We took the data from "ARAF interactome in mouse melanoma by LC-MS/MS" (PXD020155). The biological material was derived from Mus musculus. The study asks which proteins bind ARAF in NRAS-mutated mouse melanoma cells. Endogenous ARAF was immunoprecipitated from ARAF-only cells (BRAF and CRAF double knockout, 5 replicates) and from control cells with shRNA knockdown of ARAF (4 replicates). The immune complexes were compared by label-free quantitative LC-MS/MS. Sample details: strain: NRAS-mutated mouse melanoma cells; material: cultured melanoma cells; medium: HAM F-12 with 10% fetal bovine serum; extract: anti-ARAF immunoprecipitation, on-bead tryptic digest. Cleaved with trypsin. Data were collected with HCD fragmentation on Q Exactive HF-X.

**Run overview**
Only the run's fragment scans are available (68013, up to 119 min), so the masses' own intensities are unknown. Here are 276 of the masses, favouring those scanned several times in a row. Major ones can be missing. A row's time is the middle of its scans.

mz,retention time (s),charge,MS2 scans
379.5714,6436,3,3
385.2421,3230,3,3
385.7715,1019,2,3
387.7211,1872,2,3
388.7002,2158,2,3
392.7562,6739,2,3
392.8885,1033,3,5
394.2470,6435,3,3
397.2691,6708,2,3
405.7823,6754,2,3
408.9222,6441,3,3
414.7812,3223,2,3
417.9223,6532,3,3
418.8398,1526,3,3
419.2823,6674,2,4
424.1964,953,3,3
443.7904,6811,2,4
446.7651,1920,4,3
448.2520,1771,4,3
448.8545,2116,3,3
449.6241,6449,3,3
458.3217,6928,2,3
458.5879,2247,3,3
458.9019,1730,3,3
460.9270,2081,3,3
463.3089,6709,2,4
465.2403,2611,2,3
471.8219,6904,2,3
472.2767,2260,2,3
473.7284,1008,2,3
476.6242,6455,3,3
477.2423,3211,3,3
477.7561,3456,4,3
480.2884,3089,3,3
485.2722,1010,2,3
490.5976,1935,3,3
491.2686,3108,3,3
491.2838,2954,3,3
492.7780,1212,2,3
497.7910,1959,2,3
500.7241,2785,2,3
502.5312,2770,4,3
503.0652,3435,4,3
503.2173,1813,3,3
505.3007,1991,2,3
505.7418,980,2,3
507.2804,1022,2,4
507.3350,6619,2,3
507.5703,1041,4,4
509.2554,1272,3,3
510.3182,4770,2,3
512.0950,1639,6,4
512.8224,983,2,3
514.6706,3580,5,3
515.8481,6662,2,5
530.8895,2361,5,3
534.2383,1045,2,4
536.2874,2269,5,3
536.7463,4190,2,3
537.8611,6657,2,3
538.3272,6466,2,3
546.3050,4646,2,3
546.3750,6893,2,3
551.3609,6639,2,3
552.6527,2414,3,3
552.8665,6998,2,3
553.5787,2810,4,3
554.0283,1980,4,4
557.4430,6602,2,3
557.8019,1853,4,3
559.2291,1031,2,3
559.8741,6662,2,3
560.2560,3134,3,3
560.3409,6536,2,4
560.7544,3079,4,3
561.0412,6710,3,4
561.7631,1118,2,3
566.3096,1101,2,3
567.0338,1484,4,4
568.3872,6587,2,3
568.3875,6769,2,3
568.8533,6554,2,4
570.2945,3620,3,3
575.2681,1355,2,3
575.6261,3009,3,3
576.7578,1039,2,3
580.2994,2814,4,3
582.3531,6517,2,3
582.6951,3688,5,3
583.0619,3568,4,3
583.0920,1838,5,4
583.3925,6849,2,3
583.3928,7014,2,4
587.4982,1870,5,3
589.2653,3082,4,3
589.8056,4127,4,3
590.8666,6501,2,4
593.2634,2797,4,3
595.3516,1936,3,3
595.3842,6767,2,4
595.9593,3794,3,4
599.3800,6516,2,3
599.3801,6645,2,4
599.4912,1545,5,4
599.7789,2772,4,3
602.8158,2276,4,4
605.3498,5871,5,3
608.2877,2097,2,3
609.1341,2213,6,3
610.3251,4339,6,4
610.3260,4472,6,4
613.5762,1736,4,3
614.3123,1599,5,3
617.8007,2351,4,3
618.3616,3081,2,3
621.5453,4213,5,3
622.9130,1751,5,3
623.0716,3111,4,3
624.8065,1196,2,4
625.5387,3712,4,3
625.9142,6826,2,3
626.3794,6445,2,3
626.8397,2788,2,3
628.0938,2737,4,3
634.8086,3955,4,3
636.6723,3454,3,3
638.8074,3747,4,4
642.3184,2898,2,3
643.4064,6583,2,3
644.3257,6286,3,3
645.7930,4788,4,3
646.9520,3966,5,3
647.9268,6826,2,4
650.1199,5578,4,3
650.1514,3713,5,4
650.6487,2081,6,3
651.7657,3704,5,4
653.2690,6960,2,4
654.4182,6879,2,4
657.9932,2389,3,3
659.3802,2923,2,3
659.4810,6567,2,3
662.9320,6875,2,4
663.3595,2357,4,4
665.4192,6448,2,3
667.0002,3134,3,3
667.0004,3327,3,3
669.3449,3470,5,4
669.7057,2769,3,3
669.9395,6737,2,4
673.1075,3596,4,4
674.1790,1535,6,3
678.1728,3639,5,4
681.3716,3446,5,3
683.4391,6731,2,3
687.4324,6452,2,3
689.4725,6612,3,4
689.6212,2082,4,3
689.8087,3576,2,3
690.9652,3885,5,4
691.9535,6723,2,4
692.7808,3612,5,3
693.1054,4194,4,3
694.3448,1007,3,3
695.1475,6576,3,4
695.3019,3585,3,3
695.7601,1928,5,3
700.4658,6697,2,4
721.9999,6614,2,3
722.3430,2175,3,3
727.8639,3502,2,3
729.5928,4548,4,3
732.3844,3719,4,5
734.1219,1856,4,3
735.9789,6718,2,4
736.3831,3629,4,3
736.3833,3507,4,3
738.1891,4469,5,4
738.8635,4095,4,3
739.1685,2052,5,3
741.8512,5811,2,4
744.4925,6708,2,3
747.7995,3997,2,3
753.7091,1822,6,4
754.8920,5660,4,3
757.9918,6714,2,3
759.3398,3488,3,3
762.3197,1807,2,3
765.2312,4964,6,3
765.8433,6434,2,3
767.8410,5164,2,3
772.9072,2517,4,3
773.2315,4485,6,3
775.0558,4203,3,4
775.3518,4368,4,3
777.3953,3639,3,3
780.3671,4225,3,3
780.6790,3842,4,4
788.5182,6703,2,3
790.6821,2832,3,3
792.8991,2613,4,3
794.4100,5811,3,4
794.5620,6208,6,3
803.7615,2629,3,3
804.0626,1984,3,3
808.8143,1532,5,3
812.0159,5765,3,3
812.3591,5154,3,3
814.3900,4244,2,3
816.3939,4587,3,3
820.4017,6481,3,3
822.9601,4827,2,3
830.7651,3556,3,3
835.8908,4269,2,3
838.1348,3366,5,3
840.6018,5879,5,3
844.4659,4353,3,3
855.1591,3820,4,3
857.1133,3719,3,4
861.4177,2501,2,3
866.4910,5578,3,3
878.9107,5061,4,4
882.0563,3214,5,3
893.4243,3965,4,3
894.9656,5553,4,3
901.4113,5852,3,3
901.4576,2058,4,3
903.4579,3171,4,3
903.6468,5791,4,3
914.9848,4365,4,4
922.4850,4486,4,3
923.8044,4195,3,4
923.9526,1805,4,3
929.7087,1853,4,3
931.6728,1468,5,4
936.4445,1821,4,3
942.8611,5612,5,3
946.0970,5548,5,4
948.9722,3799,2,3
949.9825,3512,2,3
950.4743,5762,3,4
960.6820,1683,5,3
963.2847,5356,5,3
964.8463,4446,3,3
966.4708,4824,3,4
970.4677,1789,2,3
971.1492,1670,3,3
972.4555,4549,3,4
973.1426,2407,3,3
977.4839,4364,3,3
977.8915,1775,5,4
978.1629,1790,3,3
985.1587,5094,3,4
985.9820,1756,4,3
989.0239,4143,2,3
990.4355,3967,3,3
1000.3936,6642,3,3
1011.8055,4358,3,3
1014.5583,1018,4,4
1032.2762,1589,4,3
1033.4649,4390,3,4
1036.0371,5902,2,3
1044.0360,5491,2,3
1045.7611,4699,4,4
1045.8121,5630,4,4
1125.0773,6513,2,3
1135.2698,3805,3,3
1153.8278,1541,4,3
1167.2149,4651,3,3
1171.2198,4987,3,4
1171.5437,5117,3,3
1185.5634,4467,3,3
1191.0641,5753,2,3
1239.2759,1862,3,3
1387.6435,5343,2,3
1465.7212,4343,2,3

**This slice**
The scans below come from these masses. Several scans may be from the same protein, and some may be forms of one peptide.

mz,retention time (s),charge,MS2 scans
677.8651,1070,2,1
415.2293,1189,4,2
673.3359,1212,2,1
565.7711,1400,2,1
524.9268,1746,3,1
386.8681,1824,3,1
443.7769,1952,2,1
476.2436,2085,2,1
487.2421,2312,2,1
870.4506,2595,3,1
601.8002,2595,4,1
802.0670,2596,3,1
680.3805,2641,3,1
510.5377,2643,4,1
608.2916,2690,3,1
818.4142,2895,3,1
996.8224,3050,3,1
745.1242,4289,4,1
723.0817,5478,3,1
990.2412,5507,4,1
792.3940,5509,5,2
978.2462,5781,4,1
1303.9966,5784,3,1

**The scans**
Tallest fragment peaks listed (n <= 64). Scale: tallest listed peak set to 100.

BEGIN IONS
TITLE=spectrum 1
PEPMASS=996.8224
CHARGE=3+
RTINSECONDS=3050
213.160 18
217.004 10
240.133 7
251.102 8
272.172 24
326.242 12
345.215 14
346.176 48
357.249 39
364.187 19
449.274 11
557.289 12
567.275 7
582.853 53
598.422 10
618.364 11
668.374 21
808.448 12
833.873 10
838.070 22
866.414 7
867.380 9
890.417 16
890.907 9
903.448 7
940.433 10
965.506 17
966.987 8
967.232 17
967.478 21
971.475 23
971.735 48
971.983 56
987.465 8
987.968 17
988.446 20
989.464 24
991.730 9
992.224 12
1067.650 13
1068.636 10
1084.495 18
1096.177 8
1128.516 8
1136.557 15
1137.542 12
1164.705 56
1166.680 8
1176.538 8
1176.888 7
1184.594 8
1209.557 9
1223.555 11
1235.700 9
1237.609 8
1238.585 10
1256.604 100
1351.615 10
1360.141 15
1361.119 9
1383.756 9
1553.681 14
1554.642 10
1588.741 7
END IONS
Best match: YSLIPEEEEEKEEAKAEGLEKPDPTK
Reliability: 90%
Other candidates: nothing close
Source protein: Zinc finger CCHC domain-containing protein 17 (Zcchc17, Q9ESX4)
Interpreted peaks:
345.215 → y3
557.289 → y5
1184.594 → y11
1383.756 → y13
1256.604 → y22^2+
251.102 → b2
364.187 → b3
668.374 → y6-17
346.176 → b3-18

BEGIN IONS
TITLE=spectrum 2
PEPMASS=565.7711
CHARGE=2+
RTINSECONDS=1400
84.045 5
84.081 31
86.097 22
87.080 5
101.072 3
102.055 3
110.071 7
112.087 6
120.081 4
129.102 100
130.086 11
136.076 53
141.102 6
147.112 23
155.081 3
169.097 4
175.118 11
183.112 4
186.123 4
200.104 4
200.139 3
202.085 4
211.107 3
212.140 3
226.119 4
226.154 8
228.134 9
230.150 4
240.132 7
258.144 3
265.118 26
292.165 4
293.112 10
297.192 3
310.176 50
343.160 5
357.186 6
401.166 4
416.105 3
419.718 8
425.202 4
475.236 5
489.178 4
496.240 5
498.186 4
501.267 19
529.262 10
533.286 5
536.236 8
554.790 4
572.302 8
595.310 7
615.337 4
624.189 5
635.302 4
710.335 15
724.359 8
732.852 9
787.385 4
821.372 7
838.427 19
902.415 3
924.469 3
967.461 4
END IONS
Best match: YEKDVADYK
Reliability: 99%
Other candidates: nothing close
Source protein: High mobility group protein B3 (Hmgb3, O54879)
Interpreted peaks:
147.112 → y1
310.176 → y2
425.202 → y3
496.240 → y4
595.310 → y5
710.335 → y6
838.427 → y7
419.718 → y7^2+
293.112 → b2
536.236 → b4
635.302 → b5
821.372 → b7
129.102 → y1-18
130.086 → y1-17
292.165 → y2-18
475.236 → y8-18^2+
265.118 → a2
230.150 → internal EK-28
240.132 → internal EK-18
258.144 → internal EK
401.166 → internal DVAD
84.045 → imm(E-18)
84.081 → imm(K-17)
102.055 → imm(E)
136.076 → imm(Y)

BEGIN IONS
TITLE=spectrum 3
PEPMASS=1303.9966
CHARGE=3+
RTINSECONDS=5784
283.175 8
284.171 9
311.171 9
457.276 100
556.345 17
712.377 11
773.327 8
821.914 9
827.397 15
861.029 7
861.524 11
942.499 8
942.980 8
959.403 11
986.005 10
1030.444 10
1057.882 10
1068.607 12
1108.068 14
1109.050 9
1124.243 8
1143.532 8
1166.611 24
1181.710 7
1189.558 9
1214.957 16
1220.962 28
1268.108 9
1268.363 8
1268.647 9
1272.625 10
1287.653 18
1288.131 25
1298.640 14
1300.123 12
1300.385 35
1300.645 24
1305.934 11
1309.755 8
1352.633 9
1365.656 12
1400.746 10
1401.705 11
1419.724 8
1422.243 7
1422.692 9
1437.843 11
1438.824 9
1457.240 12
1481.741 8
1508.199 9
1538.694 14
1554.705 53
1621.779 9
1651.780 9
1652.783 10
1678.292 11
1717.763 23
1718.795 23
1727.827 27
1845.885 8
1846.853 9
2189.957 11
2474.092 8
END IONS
Best match: GGRIVNDDQSFYADIYMEDGLIKQIGDNLIVPGGVK
Reliability: 90%
Other candidates: nothing close
Source protein: Dihydropyrimidinase-related protein 3 (Dpysl3, Q62188)
Interpreted peaks:
457.276 → y5
556.345 → y6
1068.607 → y11
1181.710 → y12
1309.755 → y13
1437.843 → y14
861.029 → y17^2+
712.377 → b7
827.397 → b8
1189.558 → b11
1352.633 → b12
1538.694 → b14
1651.780 → b15
2189.957 → b19
311.171 → internal VPGG
861.524 → y17^2+ M+1
1652.783 → b15 M+1

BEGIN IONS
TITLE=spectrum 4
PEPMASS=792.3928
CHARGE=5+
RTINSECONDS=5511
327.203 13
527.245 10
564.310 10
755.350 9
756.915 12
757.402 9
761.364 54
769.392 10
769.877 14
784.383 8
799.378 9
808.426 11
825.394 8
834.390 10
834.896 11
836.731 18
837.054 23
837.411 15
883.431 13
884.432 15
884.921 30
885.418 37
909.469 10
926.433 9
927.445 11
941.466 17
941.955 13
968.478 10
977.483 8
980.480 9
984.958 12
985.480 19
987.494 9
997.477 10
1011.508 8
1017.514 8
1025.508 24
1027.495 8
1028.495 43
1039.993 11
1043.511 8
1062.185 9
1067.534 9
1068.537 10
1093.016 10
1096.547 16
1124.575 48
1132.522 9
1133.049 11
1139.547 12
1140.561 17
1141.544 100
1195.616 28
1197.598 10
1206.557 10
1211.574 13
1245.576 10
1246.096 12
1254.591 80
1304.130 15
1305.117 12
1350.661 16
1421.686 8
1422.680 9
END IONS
Best match: AALAGGTTMIIDHVVPEPESSLTEAYEKWREWADGK
Reliability: 90%
Other candidates: nothing close
Source protein: Dihydropyrimidinase-related protein 3 (Dpysl3, Q62188)
Interpreted peaks:
769.877 → y12^2+
834.390 → y13^2+
884.921 → y14^2+
941.466 → y15^2+
1028.495 → y17^2+
1093.016 → y18^2+
1141.544 → y19^2+
761.364 → y19^3+
1254.591 → y21^2+
836.731 → y21^3+
1304.130 → y22^2+
1062.185 → y27^3+
1139.547 → y29^3+
327.203 → b4
825.394 → y13-18^2+
1132.522 → y19-18^2+
1245.576 → y21-18^2+
834.896 → y13^2+ M+1
885.418 → y14^2+ M+1

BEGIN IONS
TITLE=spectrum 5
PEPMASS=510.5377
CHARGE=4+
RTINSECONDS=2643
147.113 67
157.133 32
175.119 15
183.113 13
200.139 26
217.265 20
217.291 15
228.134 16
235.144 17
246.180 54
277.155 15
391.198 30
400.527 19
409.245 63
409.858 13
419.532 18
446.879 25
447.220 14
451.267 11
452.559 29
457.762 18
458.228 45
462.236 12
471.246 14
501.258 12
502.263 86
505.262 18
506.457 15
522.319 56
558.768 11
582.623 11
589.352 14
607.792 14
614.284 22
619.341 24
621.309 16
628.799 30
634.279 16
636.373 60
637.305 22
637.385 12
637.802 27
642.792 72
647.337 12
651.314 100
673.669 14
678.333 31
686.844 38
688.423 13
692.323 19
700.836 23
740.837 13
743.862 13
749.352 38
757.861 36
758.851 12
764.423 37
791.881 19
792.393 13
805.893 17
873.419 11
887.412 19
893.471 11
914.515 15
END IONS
Best match: AIHRIYGDKAPEVIESLK
Reliability: 90%
Other candidates: nothing close
Source protein: Paired amphipathic helix protein Sin3b (Sin3b, Q62141)
Interpreted peaks:
147.113 → y1
589.352 → y5
688.423 → y6
914.515 → y8
457.762 → y8^2+
157.133 → a2

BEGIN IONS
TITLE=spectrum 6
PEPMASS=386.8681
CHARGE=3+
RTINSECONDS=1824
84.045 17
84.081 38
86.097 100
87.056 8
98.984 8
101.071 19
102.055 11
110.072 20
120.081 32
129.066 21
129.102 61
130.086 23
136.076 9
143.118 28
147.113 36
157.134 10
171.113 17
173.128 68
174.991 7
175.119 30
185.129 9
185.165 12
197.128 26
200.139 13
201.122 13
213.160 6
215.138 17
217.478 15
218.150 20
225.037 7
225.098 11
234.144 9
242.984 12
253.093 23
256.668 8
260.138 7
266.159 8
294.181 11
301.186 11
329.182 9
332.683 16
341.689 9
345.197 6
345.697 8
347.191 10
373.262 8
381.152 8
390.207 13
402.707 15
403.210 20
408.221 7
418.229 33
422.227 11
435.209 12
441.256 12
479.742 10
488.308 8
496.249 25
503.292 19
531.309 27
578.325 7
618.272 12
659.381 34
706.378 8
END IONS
Best match: SLDHQGINFK
Reliability: 75%
Other candidates: SLDHQAVNFK (15%)
Different peptides fit this precursor.
Source protein: Paired amphipathic helix protein Sin3a (Sin3a, Q60520), if the peptide is right
Interpreted peaks for the leading candidate:
147.113 → y1
294.181 → y2
408.221 → y3
578.325 → y5
706.378 → y6
422.227 → y7^2+
479.742 → y8^2+
201.122 → b2
129.102 → y1-18
130.086 → y1-17
503.292 → y4-18
173.128 → a2
381.152 → internal DHQ
84.045 → imm(Q-17)
84.081 → imm(K-17)
86.097 → imm(L/I)
87.056 → imm(N)
101.071 → imm(Q)
110.072 → imm(H)
120.081 → imm(F)

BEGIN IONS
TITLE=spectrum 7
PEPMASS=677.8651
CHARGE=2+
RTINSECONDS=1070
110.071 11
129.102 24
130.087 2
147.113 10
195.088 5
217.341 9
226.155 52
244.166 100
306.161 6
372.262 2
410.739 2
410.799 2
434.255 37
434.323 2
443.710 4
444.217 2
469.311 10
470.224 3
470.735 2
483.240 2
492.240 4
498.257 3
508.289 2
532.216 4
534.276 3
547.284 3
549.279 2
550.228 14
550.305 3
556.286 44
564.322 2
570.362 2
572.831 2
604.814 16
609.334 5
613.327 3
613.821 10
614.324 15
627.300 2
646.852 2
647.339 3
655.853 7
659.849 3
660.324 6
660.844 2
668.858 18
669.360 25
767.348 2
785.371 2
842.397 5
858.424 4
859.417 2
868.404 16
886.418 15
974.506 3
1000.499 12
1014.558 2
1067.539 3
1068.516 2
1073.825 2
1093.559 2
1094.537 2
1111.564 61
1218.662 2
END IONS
Best match: HGFREGTTPKPK
Reliability: 99%
Other candidates: nothing close
Source protein: Large ribosomal subunit protein eL37 (Rpl37, Q9D823)
Interpreted peaks:
147.113 → y1
244.166 → y2
372.262 → y3
469.311 → y4
570.362 → y5
609.334 → y11^2+
195.088 → b2
498.257 → b4
627.300 → b5
785.371 → b7
886.418 → b8
443.710 → b8^2+
492.240 → b9^2+
1111.564 → b10
556.286 → b10^2+
604.814 → b11^2+
129.102 → y1-18
130.087 → y1-17
226.155 → y2-18
868.404 → b8-18
1093.559 → b10-18
1094.537 → b10-17
547.284 → b10-18^2+
858.424 → a8
668.858 → precursor-18^2+
444.217 → internal REGT
110.071 → imm(H)
669.360 → precursor-18^2+ M+1

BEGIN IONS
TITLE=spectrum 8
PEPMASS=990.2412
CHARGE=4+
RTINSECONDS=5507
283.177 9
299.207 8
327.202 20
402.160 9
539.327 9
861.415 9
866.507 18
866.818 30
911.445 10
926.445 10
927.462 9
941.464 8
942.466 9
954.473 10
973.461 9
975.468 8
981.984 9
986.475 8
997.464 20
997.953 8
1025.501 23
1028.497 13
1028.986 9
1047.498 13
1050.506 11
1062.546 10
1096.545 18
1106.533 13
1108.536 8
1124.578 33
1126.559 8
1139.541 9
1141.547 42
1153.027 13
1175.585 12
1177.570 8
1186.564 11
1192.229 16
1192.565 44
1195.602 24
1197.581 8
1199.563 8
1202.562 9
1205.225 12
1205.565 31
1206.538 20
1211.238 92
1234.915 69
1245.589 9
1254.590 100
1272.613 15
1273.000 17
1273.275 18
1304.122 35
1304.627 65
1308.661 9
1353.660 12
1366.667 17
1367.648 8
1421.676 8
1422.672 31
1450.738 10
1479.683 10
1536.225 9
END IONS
The same neutral mass as scan 4, in a different charge state and at about the same time. Shared peaks include scan 4's b4, y15^2+, y17^2+, y19^2+, y21^2+, y22^2+ and y29^3+.
Best match: AALAGGTTMIIDHVVPEPESSLTEAYEKWREWADGK
Reliability: 90%
Other candidates: nothing close
Source protein: Dihydropyrimidinase-related protein 3 (Dpysl3, Q62188)
Interpreted peaks:
861.415 → y7
1047.498 → y8
1175.585 → y9
1304.627 → y10
941.464 → y15^2+
1028.497 → y17^2+
1141.547 → y19^2+
1254.590 → y21^2+
1304.122 → y22^2+
1353.660 → y23^2+
1479.683 → y25^2+
1536.225 → y26^2+
1139.541 → y29^3+
1192.229 → y31^3+
1211.238 → y32^3+
1234.915 → y33^3+
926.445 → y33^4+
1272.613 → y34^3+
327.202 → b4
1450.738 → b15
1245.589 → y21-18^2+
986.475 → b20-18^2+
299.207 → a4
1192.565 → y31^3+ M+1

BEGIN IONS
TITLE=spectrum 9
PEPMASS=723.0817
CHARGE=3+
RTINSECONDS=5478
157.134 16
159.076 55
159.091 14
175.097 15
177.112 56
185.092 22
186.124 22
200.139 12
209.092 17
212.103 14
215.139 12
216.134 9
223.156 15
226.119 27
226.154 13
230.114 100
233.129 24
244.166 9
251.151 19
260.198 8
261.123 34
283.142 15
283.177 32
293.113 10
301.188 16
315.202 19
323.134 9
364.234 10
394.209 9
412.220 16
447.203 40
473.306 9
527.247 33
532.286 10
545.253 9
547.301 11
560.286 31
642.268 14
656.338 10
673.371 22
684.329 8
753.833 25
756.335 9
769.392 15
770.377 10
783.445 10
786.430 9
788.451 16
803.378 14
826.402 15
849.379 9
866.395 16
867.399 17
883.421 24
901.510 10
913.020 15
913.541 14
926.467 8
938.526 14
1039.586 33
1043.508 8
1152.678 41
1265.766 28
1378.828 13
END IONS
Best match: SAAIPYWLLLTSQHLNVIK
Reliability: 99%
Other candidates: nothing close
Source protein: Nischarin (Nisch, Q80TM9)
Interpreted peaks:
260.198 → y2
473.306 → y4
938.526 → y8
1039.586 → y9
1152.678 → y10
1265.766 → y11
1378.828 → y12
913.020 → y15^2+
159.076 → b2
230.114 → b3
212.103 → b3-18
447.203 → internal PYW
560.286 → internal IPYW
673.371 → internal PYWLL
159.091 → imm(W)

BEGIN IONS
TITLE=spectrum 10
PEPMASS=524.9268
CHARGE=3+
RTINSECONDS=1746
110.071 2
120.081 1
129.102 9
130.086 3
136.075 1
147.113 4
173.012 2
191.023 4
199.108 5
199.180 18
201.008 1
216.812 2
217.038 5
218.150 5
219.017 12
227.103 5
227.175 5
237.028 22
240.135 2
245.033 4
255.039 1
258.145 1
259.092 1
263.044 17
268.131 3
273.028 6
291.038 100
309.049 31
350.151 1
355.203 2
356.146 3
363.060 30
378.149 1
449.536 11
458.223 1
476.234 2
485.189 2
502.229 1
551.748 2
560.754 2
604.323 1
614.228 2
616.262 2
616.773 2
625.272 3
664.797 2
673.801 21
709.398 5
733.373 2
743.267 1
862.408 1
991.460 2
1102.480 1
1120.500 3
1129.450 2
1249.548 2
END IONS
Best match: LIPEEEEEKEEAK
Reliability: 99%
Other candidates: nothing close
Source protein: Zinc finger CCHC domain-containing protein 17 (Zcchc17, Q9ESX4)
Interpreted peaks:
147.113 → y1
218.150 → y2
476.234 → y4
604.323 → y5
733.373 → y6
862.408 → y7
991.460 → y8
1120.500 → y9
560.754 → y9^2+
1249.548 → y10
625.272 → y10^2+
673.801 → y11^2+
449.536 → y11^3+
227.175 → b2
129.102 → y1-18
130.086 → y1-17
458.223 → y4-18
1102.480 → y9-18
551.748 → y9-18^2+
616.262 → y10-18^2+
664.797 → y11-18^2+
199.180 → a2
356.146 → internal PEE
485.189 → internal PEEE
614.228 → internal PEEEE

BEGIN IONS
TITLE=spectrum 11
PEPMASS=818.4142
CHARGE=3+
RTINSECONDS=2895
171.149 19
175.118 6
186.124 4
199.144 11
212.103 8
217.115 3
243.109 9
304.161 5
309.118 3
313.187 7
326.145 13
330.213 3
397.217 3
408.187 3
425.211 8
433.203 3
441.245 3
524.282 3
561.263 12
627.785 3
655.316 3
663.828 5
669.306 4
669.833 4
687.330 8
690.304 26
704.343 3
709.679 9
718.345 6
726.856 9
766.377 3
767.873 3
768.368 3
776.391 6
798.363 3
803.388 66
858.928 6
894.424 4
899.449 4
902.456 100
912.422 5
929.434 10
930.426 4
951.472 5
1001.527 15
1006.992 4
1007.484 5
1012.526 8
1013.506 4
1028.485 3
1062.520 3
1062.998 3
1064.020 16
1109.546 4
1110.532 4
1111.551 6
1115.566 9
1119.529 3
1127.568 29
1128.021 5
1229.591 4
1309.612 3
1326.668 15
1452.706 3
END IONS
Best match: VVNQGTGKDLDPNNVVIEQEER
Reliability: 99%
Other candidates: nothing close
Source protein: Zinc finger CCHC domain-containing protein 17 (Zcchc17, Q9ESX4)
Interpreted peaks:
175.118 → y1
304.161 → y2
433.203 → y3
561.263 → y4
690.304 → y5
803.388 → y6
902.456 → y7
1001.527 → y8
1115.566 → y9
1326.668 → y11
663.828 → y11^2+
1006.992 → y18^2+
199.144 → b2
313.187 → b3
441.245 → b4
899.449 → b9
1127.568 → b11
669.833 → b13^2+
1452.706 → b14
726.856 → b14^2+
776.391 → b15^2+
655.316 → y11-17^2+
1062.520 → y19-17^2+
1119.529 → y20-17^2+
1109.546 → b11-18
1110.532 → b11-17
718.345 → b14-17^2+
767.873 → b15-17^2+
171.149 → a2
186.124 → internal GK
212.103 → internal PN
243.109 → internal NQ
326.145 → internal PNN
425.211 → internal PNNV
524.282 → internal PNNVV

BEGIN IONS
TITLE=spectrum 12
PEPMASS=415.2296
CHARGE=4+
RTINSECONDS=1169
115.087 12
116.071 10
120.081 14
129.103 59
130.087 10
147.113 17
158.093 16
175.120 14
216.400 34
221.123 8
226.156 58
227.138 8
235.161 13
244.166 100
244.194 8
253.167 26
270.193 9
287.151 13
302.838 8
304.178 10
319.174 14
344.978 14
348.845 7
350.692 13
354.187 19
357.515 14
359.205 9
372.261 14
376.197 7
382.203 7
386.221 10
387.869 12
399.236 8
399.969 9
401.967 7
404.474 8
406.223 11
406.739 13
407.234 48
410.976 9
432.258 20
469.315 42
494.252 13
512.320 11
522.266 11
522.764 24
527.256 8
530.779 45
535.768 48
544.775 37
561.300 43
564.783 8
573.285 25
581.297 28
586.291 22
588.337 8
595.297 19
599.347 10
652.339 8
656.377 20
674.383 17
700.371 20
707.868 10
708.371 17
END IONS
Relative to scan 7, this peptide measures about 303.17 Da heavier. The peaks in common include scan 7's y1, y2, y3 and y4. Shifted by that mass, divided by the ion's charge: that scan's b8^2+ to 595.297 (b10^2+ here), b10^2+ to 707.868 (b12^2+ here).
Best match: FRHGFREGTTPKPK
Reliability: 99%
Other candidates: nothing close
Source protein: Large ribosomal subunit protein eL37 (Rpl37, Q9D823)
Interpreted peaks:
147.113 → y1
244.166 → y2
372.261 → y3
469.315 → y4
235.161 → y4^2+
304.178 → b2
221.123 → b3^2+
494.252 → b8^2+
544.775 → b9^2+
595.297 → b10^2+
707.868 → b12^2+
129.103 → y1-18
130.087 → y1-17
226.156 → y2-18
227.138 → y2-17
287.151 → b2-17
535.768 → b9-18^2+
586.291 → b10-18^2+
410.976 → precursor-17^4+
120.081 → imm(F)
708.371 → b12^2+ M+1

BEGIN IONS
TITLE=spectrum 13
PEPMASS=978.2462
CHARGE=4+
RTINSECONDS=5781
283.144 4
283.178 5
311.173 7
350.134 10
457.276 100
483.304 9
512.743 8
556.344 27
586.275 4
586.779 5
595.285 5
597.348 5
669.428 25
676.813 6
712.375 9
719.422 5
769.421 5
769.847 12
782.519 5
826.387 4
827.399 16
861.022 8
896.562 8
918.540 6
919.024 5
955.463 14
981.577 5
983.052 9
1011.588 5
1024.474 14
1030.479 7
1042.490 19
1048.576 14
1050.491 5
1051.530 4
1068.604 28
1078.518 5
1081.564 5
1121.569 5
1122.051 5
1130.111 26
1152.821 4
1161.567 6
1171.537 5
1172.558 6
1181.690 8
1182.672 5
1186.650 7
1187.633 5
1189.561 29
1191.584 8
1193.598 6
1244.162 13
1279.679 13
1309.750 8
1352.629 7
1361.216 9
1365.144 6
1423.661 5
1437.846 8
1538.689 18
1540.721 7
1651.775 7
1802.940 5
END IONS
The same neutral mass as scan 3, in a different charge state and at about the same time. Shared peaks include scan 3's b15, y5, y6, y11, y12, y13, y14 and y17^2+.
Best match: GGRIVNDDQSFYADIYMEDGLIKQIGDNLIVPGGVK
Reliability: 99%
Other candidates: nothing close
Source protein: Dihydropyrimidinase-related protein 3 (Dpysl3, Q62188)
Interpreted peaks:
457.276 → y5
556.344 → y6
669.428 → y7
782.519 → y8
896.562 → y9
1011.588 → y10
1068.604 → y11
1181.690 → y12
1309.750 → y13
1437.846 → y14
719.422 → y14^2+
861.022 → y17^2+
918.540 → y18^2+
983.052 → y19^2+
1048.576 → y20^2+
1130.111 → y21^2+
1186.650 → y22^2+
1244.162 → y23^2+
1279.679 → y24^2+
1361.216 → y25^2+
483.304 → b5
597.348 → b6
712.375 → b7
827.399 → b8
955.463 → b9
1042.490 → b10
1189.561 → b11
595.285 → b11^2+
1352.629 → b12
676.813 → b12^2+
1423.661 → b13
1538.689 → b14
769.847 → b14^2+
1651.775 → b15
826.387 → b15^2+
1365.144 → b24^2+
1024.474 → b10-18
512.743 → b10-18^2+
1171.537 → b11-18
586.275 → b11-18^2+
586.779 → b11-17^2+
1161.567 → a11
311.173 → internal VPGG
350.134 → internal YAD

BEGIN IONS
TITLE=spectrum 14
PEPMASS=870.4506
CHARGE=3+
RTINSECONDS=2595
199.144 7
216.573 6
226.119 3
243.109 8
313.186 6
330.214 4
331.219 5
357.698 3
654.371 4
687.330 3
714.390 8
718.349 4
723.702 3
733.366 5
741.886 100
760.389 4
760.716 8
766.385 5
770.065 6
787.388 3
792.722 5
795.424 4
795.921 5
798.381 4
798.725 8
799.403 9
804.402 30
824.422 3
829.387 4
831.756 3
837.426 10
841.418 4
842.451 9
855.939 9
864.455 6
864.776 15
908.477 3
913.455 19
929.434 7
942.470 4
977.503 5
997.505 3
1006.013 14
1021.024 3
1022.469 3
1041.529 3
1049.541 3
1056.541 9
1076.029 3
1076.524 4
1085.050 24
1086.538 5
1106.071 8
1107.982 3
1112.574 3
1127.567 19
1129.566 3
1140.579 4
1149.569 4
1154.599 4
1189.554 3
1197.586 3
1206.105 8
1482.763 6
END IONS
Against scan 11, the neutral mass is about 156.11 Da heavier. Shared peaks include that scan's b2, b3 and b11. Shifted by that mass, divided by the ion's charge: that scan's y1 to 331.219 (y2 here), y11 to 1482.763 (y12 here), y11^2+ to 741.886 (y12^2+ here), y18^2+ to 1085.050 (y19^2+ here).
Best match: VVNQGTGKDLDPNNVVIEQEERR
Reliability: 99%
Other candidates: nothing close
Source protein: Zinc finger CCHC domain-containing protein 17 (Zcchc17, Q9ESX4)
Interpreted peaks:
331.219 → y2
1482.763 → y12
741.886 → y12^2+
799.403 → y13^2+
855.939 → y14^2+
913.455 → y15^2+
977.503 → y16^2+
1006.013 → y17^2+
1056.541 → y18^2+
1085.050 → y19^2+
766.385 → y20^3+
1206.105 → y21^2+
804.402 → y21^3+
837.426 → y22^3+
199.144 → b2
313.186 → b3
1127.567 → b11
829.387 → y6-17
942.470 → y7-17
1041.529 → y8-17
733.366 → y12-17^2+
997.505 → y17-17^2+
1076.029 → y19-18^2+
1076.524 → y19-17^2+
1197.586 → y21-17^2+
718.349 → b14-17^2+
864.776 → precursor-17^3+
243.109 → internal NQ

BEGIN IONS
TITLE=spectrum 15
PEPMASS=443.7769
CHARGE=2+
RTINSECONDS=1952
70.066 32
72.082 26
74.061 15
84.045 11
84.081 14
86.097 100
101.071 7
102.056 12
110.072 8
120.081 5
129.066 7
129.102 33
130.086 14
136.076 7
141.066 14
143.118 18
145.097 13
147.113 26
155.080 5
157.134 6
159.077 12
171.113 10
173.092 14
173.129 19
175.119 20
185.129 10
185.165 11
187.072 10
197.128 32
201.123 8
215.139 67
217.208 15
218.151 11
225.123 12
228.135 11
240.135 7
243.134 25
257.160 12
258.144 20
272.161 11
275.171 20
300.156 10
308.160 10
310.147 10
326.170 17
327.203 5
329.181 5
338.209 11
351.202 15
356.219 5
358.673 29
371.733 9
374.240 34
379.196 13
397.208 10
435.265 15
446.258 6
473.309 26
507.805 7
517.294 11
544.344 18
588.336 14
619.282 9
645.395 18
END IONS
Best match: unidentified

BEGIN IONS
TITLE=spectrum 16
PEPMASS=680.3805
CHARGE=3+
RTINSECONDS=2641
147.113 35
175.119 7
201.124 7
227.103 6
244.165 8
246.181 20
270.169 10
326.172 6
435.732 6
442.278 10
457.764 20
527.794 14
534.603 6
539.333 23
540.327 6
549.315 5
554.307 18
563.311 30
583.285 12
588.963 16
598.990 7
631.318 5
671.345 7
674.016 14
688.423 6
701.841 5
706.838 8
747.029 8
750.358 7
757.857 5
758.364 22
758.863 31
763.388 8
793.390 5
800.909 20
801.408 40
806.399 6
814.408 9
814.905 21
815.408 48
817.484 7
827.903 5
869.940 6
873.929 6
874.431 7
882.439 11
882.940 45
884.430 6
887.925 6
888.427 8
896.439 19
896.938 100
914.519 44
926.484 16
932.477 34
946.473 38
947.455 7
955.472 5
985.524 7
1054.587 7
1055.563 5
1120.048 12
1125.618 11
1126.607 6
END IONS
Same neutral mass as scan 5, at another charge and at about the same time. The peaks in common include scan 5's y1, y6, y8 and y8^2+.
Best match: AIHRIYGDKAPEVIESLK
Reliability: 90%
Other candidates: nothing close
Source protein: Paired amphipathic helix protein Sin3b (Sin3b, Q62141)
Interpreted peaks:
147.113 → y1
688.423 → y6
914.519 → y8
457.764 → y8^2+
926.484 → b8
1054.587 → b9
527.794 → b9^2+
1125.618 → b10
563.311 → b10^2+
554.307 → b10-18^2+
326.172 → internal PEV

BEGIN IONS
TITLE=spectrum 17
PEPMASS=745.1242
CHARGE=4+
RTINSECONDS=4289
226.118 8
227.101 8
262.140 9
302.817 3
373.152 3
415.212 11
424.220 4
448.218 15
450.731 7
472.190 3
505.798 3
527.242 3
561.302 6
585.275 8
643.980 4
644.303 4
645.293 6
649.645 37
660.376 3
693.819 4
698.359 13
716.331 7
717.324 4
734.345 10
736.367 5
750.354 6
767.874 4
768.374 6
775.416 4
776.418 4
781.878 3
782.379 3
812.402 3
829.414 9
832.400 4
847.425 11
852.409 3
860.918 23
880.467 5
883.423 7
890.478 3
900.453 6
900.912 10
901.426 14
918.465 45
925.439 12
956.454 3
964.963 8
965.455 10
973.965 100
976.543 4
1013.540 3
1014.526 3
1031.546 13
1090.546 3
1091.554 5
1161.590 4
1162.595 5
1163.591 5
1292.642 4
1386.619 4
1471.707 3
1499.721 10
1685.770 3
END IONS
Best match: AIGKDNFTAIPEGTNGVEERMSVIWDK
Reliability: 99%
Other candidates: nothing close
Source protein: Dihydropyrimidinase-related protein 3 (Dpysl3, Q62188)
Interpreted peaks:
262.140 → y2
448.218 → y3
561.302 → y4
660.376 → y5
1163.591 → y9
1292.642 → y10
781.878 → y13^2+
832.400 → y14^2+
860.918 → y15^2+
925.439 → y16^2+
973.965 → y17^2+
649.645 → y17^3+
847.425 → b8
424.220 → b8^2+
918.465 → b9
1031.546 → b10
852.409 → y15-17^2+
964.963 → y17-18^2+
965.455 → y17-17^2+
829.414 → b8-18
415.212 → b8-18^2+
900.453 → b9-18
901.426 → b9-17
450.731 → b9-18^2+
1013.540 → b10-18
1014.526 → b10-17
227.101 → internal PE
782.379 → y13^2+ M+1

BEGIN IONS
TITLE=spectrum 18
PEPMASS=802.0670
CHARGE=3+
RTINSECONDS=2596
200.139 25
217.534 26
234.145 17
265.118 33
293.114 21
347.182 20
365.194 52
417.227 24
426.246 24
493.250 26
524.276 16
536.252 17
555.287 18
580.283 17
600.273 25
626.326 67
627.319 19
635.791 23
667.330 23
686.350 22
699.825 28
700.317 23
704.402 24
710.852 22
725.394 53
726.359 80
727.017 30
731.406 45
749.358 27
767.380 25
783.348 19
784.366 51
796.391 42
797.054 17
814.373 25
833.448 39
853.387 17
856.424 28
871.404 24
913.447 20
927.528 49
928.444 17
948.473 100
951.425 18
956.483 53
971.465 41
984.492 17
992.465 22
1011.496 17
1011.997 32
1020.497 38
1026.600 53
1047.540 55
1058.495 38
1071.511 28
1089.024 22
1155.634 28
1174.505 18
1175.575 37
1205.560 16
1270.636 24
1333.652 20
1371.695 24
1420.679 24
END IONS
Best match: NLHQSGFSLSGTQVDEGVRSASK
Reliability: 99%
Other candidates: nothing close
Source protein: Dihydropyrimidinase-related protein 3 (Dpysl3, Q62188)
Interpreted peaks:
234.145 → y2
704.402 → y7
833.448 → y8
417.227 → y8^2+
948.473 → y9
1047.540 → y10
524.276 → y10^2+
1333.652 → y13
667.330 → y13^2+
1420.679 → y14
710.852 → y14^2+
956.483 → y19^2+
1020.497 → y20^2+
1089.024 → y21^2+
726.359 → y21^3+
365.194 → b3
493.250 → b4
580.283 → b5
784.366 → b7
871.404 → b8
984.492 → b9
1071.511 → b10
1011.496 → y20-18^2+
1011.997 → y20-17^2+
347.182 → b3-18
853.387 → b8-18
200.139 → a2
796.391 → precursor-17^3+

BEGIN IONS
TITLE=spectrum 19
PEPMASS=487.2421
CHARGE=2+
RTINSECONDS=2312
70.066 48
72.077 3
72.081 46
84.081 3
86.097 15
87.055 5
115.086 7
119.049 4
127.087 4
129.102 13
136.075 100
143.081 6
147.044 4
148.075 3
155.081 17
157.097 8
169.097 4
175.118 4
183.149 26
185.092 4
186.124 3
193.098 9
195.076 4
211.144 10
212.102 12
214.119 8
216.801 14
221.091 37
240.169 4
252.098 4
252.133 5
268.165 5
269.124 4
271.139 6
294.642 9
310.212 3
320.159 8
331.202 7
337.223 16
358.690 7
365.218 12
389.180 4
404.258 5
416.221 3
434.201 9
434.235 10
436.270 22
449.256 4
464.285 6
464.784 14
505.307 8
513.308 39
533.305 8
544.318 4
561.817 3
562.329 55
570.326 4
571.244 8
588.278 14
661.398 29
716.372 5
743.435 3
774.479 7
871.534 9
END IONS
Best match: AADPAMELR
Reliability: 90%
Other candidates: nothing close
Source protein: Paired amphipathic helix protein Sin3b (Sin3b, Q62141)
Interpreted peaks:
175.118 → y1
716.372 → y6
358.690 → y6^2+
143.081 → b2
115.086 → a2
70.066 → imm(P)
86.097 → imm(L/I)
Probably co-isolated: YGVNPGPIVGTTRK (3+, m/z 486.94): b2 221.091, b3 320.159, y3 404.258, b4 434.201, y4 505.307, y5 562.329, b6 588.278, y6 661.398, y7 774.479, y8 871.534

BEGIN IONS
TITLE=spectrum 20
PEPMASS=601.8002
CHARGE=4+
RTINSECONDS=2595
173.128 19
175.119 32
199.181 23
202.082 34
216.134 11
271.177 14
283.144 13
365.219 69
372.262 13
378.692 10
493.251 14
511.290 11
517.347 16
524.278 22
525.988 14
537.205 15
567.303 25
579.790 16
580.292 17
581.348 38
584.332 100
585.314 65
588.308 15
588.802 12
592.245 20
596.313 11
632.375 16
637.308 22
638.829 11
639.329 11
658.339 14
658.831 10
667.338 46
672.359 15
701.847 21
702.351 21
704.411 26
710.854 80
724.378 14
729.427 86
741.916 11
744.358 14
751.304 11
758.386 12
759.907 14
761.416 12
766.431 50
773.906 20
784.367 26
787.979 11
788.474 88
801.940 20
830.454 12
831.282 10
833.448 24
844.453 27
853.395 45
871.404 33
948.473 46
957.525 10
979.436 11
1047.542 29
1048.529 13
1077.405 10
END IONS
Same neutral mass as scan 18, at another charge and at about the same time. The peaks in common include scan 18's b8, y7, y8, y9, y10, y10^2+, y13^2+ and y14^2+.
Best match: NLHQSGFSLSGTQVDEGVRSASK
Reliability: 99%
Other candidates: nothing close
Source protein: Dihydropyrimidinase-related protein 3 (Dpysl3, Q62188)
Interpreted peaks:
704.411 → y7
833.448 → y8
948.473 → y9
1047.542 → y10
524.278 → y10^2+
588.308 → y11^2+
638.829 → y12^2+
667.338 → y13^2+
710.854 → y14^2+
493.251 → b4
637.308 → b6
784.367 → b7
871.404 → b8
216.134 → y2-18
579.790 → y11-17^2+
658.339 → y13-18^2+
658.831 → y13-17^2+
701.847 → y14-18^2+
702.351 → y14-17^2+
758.386 → y15-18^2+
853.395 → b8-18
580.292 → y11-17^2+ M+1
639.329 → y12^2+ M+1

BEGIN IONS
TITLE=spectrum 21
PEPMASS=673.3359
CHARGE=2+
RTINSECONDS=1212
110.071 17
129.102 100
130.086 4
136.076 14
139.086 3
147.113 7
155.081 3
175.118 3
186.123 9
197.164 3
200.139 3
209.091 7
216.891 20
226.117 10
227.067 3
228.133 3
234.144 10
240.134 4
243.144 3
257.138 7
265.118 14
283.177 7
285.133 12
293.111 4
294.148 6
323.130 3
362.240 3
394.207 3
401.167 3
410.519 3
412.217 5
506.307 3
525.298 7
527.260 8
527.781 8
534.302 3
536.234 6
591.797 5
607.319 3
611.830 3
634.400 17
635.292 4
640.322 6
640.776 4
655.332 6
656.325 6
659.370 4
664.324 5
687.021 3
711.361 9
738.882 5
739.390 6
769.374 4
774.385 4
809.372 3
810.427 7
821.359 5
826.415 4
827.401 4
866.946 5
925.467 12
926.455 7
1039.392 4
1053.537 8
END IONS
Against scan 2, the neutral mass is about 215.13 Da heavier. Shared peaks include that scan's b2, b4, b5, b7 and y1. Moved by the same mass: that scan's y2 to 525.298 (y4 here), y3 to 640.322 (y5 here), y4 to 711.361 (y6 here), y5 to 810.427 (y7 here), y6 to 925.467 (y8 here).
Best match: YEKDVADYKSK
Reliability: 99%
Other candidates: nothing close
Source protein: High mobility group protein B3 (Hmgb3, O54879)
Interpreted peaks:
147.113 → y1
234.144 → y2
362.240 → y3
525.298 → y4
640.322 → y5
711.361 → y6
810.427 → y7
925.467 → y8
1053.537 → y9
591.797 → y10^2+
293.111 → b2
536.234 → b4
635.292 → b5
821.359 → b7
129.102 → y1-18
130.086 → y1-17
265.118 → a2
664.324 → precursor-18^2+
136.076 → imm(Y)

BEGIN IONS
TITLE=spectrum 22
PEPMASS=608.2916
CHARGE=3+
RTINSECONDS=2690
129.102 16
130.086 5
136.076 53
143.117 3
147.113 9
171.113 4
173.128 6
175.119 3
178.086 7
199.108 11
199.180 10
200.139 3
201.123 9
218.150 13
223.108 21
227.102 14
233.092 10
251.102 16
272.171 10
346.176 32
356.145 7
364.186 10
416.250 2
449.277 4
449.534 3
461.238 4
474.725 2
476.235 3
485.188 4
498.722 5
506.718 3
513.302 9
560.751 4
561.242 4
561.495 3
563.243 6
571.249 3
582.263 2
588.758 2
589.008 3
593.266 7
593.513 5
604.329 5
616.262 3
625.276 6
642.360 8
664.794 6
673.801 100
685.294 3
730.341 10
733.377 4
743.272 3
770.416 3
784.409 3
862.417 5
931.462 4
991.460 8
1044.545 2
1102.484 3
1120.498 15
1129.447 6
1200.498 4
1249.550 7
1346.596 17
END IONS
Against scan 10, this peptide measures about 250.09 Da heavier. Recurring here: that scan's y6, y7, y8, y9, y9^2+, y10, y10^2+ and y11^2+.
Best match: YSLIPEEEEEKEEAK
Reliability: 99%
Other candidates: nothing close
Source protein: Zinc finger CCHC domain-containing protein 17 (Zcchc17, Q9ESX4)
Interpreted peaks:
147.113 → y1
218.150 → y2
476.235 → y4
604.329 → y5
733.377 → y6
862.417 → y7
991.460 → y8
1120.498 → y9
560.751 → y9^2+
1249.550 → y10
625.276 → y10^2+
1346.596 → y11
673.801 → y11^2+
730.341 → y12^2+
251.102 → b2
364.186 → b3
129.102 → y1-18
130.086 → y1-17
200.139 → y2-18
201.123 → y2-17
1102.484 → y9-18
664.794 → y11-18^2+
233.092 → b2-18
346.176 → b3-18
223.108 → a2
199.108 → internal PE-28
227.102 → internal PE
356.145 → internal PEE
485.188 → internal PEEE
743.272 → internal PEEEEE
136.076 → imm(Y)

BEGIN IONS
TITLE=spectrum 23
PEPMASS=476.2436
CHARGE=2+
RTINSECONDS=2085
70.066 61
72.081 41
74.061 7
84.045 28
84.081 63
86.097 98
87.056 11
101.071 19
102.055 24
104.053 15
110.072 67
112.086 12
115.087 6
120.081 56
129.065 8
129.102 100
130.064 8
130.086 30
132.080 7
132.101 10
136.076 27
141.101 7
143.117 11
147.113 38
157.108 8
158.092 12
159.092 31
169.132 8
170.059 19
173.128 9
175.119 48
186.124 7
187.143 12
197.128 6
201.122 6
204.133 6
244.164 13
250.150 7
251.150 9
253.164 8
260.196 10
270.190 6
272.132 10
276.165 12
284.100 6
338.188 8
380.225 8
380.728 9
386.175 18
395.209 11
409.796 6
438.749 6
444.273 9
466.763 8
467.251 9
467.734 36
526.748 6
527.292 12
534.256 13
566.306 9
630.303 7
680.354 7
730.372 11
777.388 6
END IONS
Best match: RDNPFFR
Reliability: 85%
Other candidates: nothing close
Source protein: SH3 domain-binding protein 4 (Sh3bp4, Q921I6)
Interpreted peaks:
175.119 → y1
566.306 → y4
680.354 → y5
272.132 → b2
386.175 → b3
630.303 → b5
157.108 → y1-18
158.092 → y1-17
467.734 → precursor-17^2+
70.066 → imm(P)
87.056 → imm(N)
112.086 → imm(R-17)
120.081 → imm(F)

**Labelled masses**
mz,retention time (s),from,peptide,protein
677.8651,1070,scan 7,HGFREGTTPKPK,Rpl37
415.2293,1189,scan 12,FRHGFREGTTPKPK,Rpl37
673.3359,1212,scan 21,YEKDVADYKSK,Hmgb3
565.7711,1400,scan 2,YEKDVADYK,Hmgb3
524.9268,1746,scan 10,LIPEEEEEKEEAK,Zcchc17
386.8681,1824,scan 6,SLDHQGINFK (uncertain),"Sin3a, if the peptide is right"
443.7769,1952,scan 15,unlabelled,-
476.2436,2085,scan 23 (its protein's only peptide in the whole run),RDNPFFR,Sh3bp4 (rests on one peptide)
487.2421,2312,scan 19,AADPAMELR,Sin3b
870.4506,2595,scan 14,VVNQGTGKDLDPNNVVIEQEERR,Zcchc17
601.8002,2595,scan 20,NLHQSGFSLSGTQVDEGVRSASK,Dpysl3
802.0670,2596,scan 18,NLHQSGFSLSGTQVDEGVRSASK,Dpysl3
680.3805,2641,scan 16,AIHRIYGDKAPEVIESLK,Sin3b
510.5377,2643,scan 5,AIHRIYGDKAPEVIESLK,Sin3b
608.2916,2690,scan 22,YSLIPEEEEEKEEAK,Zcchc17
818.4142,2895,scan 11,VVNQGTGKDLDPNNVVIEQEER,Zcchc17
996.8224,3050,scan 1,YSLIPEEEEEKEEAKAEGLEKPDPTK,Zcchc17
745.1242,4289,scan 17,AIGKDNFTAIPEGTNGVEERMSVIWDK,Dpysl3
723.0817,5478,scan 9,SAAIPYWLLLTSQHLNVIK,Nisch
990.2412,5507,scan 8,AALAGGTTMIIDHVVPEPESSLTEAYEKWREWADGK,Dpysl3
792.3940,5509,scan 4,AALAGGTTMIIDHVVPEPESSLTEAYEKWREWADGK,Dpysl3
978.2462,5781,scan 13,GGRIVNDDQSFYADIYMEDGLIKQIGDNLIVPGGVK,Dpysl3
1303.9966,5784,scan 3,GGRIVNDDQSFYADIYMEDGLIKQIGDNLIVPGGVK,Dpysl3

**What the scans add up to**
- Scans 1, 10, 11, 14 and 22: 5 peptides of Zinc finger CCHC domain-containing protein 17 (Zcchc17, Q9ESX4). These scans cover residues 89-111 and 155-180 of its 241 residues.
- Scans 2 and 21: 2 peptides of High mobility group protein B3 (Hmgb3, O54879). These scans cover residues 153-163 of its 200 residues.
- Scans 3, 4, 8, 13, 17, 18 and 20: 4 peptides of Dihydropyrimidinase-related protein 3 (Dpysl3, Q62188). These scans cover residues 21-56, 95-130, 342-368 and 532-554 of its 570 residues.
- Scans 5, 16 and 19: 2 peptides of Paired amphipathic helix protein Sin3b (Sin3b, Q62141). These scans cover residues 502-519 and 764-772 of its 1098 residues.
- Scans 7 and 12: 2 peptides of Large ribosomal subunit protein eL37 (Rpl37, Q9D823). These scans cover residues 74-87 of its 97 residues.